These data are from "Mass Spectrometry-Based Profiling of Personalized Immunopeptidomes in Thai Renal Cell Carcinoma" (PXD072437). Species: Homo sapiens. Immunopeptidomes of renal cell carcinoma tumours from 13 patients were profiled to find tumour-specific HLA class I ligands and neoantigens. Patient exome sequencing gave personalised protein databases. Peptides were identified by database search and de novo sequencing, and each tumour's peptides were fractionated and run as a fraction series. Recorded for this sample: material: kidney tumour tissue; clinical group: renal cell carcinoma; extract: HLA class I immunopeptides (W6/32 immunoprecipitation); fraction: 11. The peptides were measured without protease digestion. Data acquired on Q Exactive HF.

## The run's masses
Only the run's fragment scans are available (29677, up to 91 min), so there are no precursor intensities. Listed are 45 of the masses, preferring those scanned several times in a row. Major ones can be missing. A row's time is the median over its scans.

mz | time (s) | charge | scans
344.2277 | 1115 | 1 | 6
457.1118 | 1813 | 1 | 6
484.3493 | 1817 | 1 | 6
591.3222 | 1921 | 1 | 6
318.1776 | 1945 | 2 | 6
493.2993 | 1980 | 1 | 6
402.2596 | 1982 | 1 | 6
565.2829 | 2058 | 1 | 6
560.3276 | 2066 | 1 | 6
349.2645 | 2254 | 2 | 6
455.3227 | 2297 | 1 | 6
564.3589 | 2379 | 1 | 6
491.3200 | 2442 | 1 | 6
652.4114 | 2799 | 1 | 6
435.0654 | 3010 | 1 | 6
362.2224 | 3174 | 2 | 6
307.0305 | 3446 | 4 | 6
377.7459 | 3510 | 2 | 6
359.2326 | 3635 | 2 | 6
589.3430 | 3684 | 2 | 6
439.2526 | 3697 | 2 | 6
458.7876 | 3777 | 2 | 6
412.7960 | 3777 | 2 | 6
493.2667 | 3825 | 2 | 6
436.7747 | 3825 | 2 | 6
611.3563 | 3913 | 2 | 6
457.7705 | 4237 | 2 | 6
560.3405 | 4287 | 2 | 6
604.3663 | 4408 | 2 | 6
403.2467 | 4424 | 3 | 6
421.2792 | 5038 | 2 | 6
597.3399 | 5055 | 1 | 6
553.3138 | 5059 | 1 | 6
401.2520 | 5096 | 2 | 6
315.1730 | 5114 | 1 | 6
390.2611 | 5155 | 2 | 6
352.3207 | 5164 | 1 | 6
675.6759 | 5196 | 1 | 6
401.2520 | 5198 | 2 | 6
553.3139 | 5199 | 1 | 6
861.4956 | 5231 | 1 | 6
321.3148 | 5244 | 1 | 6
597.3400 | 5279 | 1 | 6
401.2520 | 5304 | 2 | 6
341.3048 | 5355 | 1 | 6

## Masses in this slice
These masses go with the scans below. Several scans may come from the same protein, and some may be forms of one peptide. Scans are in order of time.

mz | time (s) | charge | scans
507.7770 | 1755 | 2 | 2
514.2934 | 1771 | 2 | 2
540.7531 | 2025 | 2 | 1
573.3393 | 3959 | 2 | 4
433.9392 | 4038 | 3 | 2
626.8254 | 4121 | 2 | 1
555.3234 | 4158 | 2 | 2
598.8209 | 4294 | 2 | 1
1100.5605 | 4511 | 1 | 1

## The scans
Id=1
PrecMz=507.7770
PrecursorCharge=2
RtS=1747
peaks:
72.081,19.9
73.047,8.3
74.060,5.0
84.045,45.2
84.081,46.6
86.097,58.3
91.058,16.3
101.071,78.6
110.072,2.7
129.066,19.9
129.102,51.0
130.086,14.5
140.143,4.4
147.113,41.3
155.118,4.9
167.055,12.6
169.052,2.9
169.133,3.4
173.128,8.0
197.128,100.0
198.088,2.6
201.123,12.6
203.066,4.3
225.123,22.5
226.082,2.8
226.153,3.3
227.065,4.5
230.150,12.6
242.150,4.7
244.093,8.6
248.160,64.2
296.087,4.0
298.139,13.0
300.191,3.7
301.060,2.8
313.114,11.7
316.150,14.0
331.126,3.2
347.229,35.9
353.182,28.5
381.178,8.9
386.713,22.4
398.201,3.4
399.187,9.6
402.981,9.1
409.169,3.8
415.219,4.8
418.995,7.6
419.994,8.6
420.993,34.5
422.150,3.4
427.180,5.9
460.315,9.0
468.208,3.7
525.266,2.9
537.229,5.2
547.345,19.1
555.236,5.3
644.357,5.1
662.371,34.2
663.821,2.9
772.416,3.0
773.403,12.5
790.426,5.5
Peak identities:
72.08  immonium V
74.06  immonium T
84.05  a1
84.08  immonium K-17
86.10  immonium L/I
101.07  immonium Q
129.10  y1-18
130.09  y1-17
147.11  y1
173.13  internal SI-28
197.13  a2
201.12  internal SI
203.07  internal DS
225.12  b2
230.15  y2-18
242.15  internal IQ
244.09  internal QD
248.16  y2
298.14  internal DSI-18
300.19  internal SIV
313.11  internal QDS-18
316.15  internal DSI
331.13  internal QDS
347.23  y3
353.18  b3
386.71  y7-18(2+)
415.22  internal DSIV
460.32  y4
468.21  b4
537.23  b5-18
547.35  y5
555.24  b5
644.36  y6-18
662.37  y6
772.42  y7-18
773.40  y7-17
790.43  y7
Call: (pyro)-QIQDSIVTK - 0.99

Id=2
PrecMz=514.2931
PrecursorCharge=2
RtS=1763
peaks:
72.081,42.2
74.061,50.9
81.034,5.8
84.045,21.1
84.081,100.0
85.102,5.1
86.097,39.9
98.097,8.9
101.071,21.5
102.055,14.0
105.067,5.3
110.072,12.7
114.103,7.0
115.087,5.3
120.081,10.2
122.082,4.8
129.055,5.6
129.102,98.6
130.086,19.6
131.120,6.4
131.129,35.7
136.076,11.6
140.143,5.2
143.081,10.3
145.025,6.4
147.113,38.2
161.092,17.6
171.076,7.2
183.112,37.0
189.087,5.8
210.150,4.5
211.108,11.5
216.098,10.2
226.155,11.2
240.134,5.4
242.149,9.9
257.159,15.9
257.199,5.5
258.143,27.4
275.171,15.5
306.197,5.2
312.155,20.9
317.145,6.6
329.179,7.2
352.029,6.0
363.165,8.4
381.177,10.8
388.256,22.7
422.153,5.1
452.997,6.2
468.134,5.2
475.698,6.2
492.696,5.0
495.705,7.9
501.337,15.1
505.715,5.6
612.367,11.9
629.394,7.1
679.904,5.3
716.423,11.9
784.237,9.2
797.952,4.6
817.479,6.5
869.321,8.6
Peak identities:
72.08  immonium V
74.06  immonium T
84.05  a1
84.08  immonium K-17
86.10  immonium L/I
101.07  immonium Q
129.10  y1-18
130.09  y1-17
147.11  y1
183.11  a2
211.11  b2
257.16  y2-18
258.14  y2-17
275.17  y2
312.16  b3
317.15  internal TSQ
329.18  internal SQI
381.18  b4-18
388.26  y3
501.34  y4
612.37  y5-17
629.39  y5
716.42  y6
817.48  y7
Call: (pyro)-QVTSQILQK - 0.99

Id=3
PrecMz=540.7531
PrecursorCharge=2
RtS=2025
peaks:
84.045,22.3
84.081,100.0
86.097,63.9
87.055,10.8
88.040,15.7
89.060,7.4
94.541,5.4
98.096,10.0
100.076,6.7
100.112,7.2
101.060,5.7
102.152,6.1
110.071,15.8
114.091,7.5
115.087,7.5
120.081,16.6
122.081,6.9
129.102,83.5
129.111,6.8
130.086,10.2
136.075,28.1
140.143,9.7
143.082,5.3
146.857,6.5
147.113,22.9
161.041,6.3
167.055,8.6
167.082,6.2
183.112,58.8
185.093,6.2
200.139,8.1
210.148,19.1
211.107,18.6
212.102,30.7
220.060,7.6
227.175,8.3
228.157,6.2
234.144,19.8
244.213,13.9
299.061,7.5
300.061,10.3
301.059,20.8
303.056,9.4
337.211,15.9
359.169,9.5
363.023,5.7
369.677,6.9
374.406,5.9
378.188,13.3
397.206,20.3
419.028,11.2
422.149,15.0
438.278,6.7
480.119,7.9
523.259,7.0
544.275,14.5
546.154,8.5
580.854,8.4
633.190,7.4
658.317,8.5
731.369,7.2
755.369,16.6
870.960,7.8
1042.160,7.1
Peak identities:
84.05  a1
84.08  immonium K-17
87.06  immonium N
88.04  immonium D
120.08  immonium F
129.10  y1-18
130.09  y1-17
136.08  immonium Y
147.11  y1
183.11  a2
211.11  b2
234.14  y2
359.17  internal PNF
369.68  y6-17(2+)
378.19  y6(2+)
397.21  y3
544.28  y4
658.32  y5
755.37  y6
Call: (pyro)-QVDPNFYSK - 0.99

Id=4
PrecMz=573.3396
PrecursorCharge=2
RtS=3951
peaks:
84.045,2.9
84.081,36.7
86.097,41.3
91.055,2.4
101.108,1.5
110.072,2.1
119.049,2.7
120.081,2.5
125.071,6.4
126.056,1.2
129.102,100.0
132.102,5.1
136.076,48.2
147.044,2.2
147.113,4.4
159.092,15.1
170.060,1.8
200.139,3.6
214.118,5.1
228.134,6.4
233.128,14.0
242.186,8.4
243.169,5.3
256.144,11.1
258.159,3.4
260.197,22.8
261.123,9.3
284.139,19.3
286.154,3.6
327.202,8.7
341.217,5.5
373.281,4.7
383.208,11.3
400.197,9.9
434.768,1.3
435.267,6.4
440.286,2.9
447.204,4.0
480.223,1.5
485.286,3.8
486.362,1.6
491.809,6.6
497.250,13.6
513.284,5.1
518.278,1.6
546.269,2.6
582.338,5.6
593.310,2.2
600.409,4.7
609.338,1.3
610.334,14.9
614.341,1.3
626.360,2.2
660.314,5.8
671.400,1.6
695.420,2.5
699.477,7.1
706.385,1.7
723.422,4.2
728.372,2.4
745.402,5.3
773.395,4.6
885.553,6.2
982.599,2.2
Peak identities:
84.08  immonium K-17
86.10  immonium L/I
101.11  immonium K
132.10  y1
136.08  immonium Y
159.09  immonium W
233.13  a2
242.19  y2-18
243.17  y2-17
260.20  y2
261.12  b2
327.20  internal VNI
341.22  internal NIL
373.28  y3
383.21  internal PWV
400.20  internal WVN
434.77  y7-17(2+)
440.29  internal VNIL
447.20  b3
486.36  y4
491.81  y8(2+)
497.25  internal PWVN
513.28  internal WVNI
518.28  a4
546.27  b4
600.41  y5
610.33  internal PWVNI
660.31  b5
699.48  y6
723.42  internal PWVNIL
745.40  a6
773.40  b6
885.55  y7
982.60  y8
Call: YPWVNILKI - 0.99

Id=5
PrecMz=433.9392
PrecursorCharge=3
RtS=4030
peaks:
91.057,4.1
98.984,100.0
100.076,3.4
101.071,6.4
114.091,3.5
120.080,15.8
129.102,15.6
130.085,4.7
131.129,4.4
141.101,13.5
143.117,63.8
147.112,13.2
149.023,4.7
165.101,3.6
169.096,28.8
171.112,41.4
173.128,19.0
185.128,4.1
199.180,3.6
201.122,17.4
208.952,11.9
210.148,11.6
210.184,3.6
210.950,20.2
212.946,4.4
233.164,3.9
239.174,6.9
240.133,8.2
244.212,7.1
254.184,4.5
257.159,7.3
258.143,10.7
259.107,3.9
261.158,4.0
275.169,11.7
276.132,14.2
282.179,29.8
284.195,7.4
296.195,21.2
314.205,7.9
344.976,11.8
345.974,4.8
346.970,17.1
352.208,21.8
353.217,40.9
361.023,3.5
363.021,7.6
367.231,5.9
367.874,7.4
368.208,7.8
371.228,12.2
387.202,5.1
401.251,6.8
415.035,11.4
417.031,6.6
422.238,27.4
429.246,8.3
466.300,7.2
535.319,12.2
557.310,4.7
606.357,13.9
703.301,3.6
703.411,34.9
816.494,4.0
Peak identities:
101.07  immonium Q
120.08  immonium F
129.10  y1-18
130.09  y1-17
143.12  a2
147.11  y1
171.11  b2
257.16  y2-18
258.14  y2-17
275.17  y2
282.18  internal LPA
284.20  b3
296.20  internal LSI-18
314.21  internal LSI
352.21  y6(2+)
353.22  b4-18
371.23  b4
422.24  y3
429.25  internal PAIF
466.30  b5-18
535.32  y4
606.36  y5
703.41  y6
816.49  y7
Call: AVLSILPAIFQK - 0.99

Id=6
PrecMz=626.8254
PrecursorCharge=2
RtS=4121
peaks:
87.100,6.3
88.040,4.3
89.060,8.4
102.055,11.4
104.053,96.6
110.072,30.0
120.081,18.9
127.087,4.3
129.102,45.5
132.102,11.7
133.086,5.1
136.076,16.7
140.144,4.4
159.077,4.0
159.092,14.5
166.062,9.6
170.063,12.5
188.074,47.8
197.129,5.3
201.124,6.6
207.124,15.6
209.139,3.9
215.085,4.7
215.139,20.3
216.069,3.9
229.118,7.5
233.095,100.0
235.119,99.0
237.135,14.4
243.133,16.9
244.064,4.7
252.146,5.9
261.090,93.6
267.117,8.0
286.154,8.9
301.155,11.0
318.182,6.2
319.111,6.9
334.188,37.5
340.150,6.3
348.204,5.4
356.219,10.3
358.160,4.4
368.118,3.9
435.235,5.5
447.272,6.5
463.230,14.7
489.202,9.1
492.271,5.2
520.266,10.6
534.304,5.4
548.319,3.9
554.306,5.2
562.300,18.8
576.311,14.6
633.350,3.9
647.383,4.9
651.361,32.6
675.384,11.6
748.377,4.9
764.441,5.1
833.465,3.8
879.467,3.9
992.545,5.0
Peak identities:
88.04  immonium D
102.06  immonium E
104.05  immonium M
110.07  immonium H
132.10  y1
159.09  immonium W
233.10  a2
261.09  b2
318.18  y2
334.19  internal PHV
340.15  internal EID-18
348.20  internal IPH
358.16  internal EID
447.27  internal IPHV
463.23  internal DIPH
489.20  b4
520.27  internal PHVW
554.31  y4
651.36  y5
764.44  y6
879.47  y7
992.55  y8
Call: MEIDIPHVWL - 0.95

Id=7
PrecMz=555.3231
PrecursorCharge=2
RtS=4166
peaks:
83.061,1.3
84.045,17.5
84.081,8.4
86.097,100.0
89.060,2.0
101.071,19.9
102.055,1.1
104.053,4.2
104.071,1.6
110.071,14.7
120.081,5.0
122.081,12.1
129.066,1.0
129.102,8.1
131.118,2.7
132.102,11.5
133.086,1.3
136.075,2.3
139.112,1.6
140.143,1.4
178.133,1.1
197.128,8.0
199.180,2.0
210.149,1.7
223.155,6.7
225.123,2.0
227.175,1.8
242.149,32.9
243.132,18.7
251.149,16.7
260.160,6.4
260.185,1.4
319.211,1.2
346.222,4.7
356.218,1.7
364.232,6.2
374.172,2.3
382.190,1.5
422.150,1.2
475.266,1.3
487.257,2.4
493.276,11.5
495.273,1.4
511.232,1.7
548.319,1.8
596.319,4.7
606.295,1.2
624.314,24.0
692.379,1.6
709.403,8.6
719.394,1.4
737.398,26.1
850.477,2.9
Peak identities:
84.05  immonium E-18
86.10  immonium L/I
101.07  immonium Q
102.06  immonium E
104.05  immonium M
110.07  immonium H
132.10  y1
199.18  internal LL-28
223.16  a2
227.18  internal LL
242.15  y2-18
243.13  y2-17
251.15  b2
260.16  y2
346.22  b3-18
356.22  y3-17
364.23  b3
374.17  internal LEM
475.27  b4-18
487.26  internal LLEM
493.28  b4
596.32  a5
624.31  b5
709.40  a6
719.39  b6-18
737.40  b6
850.48  b7
Call: HLLEMLIQL - 0.98

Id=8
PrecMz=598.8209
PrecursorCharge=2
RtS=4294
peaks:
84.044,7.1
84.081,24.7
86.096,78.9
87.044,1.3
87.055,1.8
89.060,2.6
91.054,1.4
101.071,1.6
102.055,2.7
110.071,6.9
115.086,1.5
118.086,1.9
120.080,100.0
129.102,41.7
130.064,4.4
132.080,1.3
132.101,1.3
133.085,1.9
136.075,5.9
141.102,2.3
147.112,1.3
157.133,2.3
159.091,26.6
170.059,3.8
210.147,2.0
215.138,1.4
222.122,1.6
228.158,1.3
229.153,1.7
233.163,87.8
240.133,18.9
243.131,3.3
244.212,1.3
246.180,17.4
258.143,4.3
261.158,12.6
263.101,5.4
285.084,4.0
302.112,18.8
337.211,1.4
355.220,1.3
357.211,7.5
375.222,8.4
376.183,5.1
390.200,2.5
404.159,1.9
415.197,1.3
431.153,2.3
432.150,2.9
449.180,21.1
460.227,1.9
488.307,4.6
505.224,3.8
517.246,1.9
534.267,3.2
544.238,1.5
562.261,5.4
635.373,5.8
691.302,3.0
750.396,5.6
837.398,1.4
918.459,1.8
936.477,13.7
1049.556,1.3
Peak identities:
84.04  immonium E-18
84.08  immonium K-17
86.10  immonium L/I
102.06  immonium E
118.09  y1
120.08  immonium F
159.09  immonium W
215.14  internal IE-28
229.15  y2-17
233.16  a2
240.13  internal EK-18
243.13  internal IE
246.18  y2
258.14  internal EK
261.16  b2
263.10  internal DF
302.11  internal WD
357.21  y3-18
375.22  y3
376.18  internal DFI
390.20  internal FIE
415.20  internal IWD
449.18  internal WDF
460.23  y7-17(2+)
488.31  y4
505.22  internal DFIE
534.27  a4
562.26  b4
635.37  y5
750.40  y6
918.46  y7-18
936.48  y7
1049.56  y8
Call: FIWDFIEKV - 0.99

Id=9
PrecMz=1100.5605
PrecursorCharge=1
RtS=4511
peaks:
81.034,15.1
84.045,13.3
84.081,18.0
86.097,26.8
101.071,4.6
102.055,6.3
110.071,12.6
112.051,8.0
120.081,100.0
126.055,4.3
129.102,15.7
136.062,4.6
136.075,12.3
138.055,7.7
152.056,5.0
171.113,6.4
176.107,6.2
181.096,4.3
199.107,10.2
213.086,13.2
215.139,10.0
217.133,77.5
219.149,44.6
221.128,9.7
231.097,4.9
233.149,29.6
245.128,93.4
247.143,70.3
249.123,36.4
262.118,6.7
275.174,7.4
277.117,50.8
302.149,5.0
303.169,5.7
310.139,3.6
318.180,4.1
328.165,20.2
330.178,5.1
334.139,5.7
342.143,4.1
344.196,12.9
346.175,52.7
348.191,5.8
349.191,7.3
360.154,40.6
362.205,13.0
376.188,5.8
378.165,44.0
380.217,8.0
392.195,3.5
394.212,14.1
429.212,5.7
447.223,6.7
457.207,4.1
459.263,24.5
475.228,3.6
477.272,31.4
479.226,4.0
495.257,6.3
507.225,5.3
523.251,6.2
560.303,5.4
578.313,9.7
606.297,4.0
Peak identities:
84.05  immonium E-18
86.10  immonium L/I
102.06  immonium E
120.08  immonium F
215.14  y2-18
219.15  a2
233.15  y2
247.14  b2
328.17  internal TPF-18
346.18  internal TPF
360.15  internal FET-18
362.21  y3-18
376.19  internal VFE
378.17  internal FET
380.22  y3
394.21  b3
447.22  internal TPFT
459.26  y4-18
477.27  y4
495.26  a4
523.25  b4
560.30  y5-18
578.31  y5
606.30  b5-18
Call: FVFETPFTL - 0.90

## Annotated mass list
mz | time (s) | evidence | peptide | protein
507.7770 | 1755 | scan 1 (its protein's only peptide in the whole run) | (pyro)-QIQDSIVTK | ZNF799 (or a close relative) (rests on one peptide)
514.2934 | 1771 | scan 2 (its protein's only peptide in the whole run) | (pyro)-QVTSQILQK | HDGFL2 (rests on one peptide)
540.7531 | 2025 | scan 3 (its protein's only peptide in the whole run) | (pyro)-QVDPNFYSK | RMDN1 (rests on one peptide)
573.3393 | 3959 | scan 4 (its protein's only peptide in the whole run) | YPWVNILKI | PTPN3 (rests on one peptide)
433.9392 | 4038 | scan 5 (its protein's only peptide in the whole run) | AVLSILPAIFQK | TMEM41B (rests on one peptide)
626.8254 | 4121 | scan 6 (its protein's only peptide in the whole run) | MEIDIPHVWL | EIF4G1 (rests on one peptide)
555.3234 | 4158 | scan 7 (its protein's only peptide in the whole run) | HLLEMLIQL | PIGT (rests on one peptide)
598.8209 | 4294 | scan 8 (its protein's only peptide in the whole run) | FIWDFIEKV | DENND5B (rests on one peptide)
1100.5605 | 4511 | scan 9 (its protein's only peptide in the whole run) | FVFETPFTL | DOCK10 (rests on one peptide)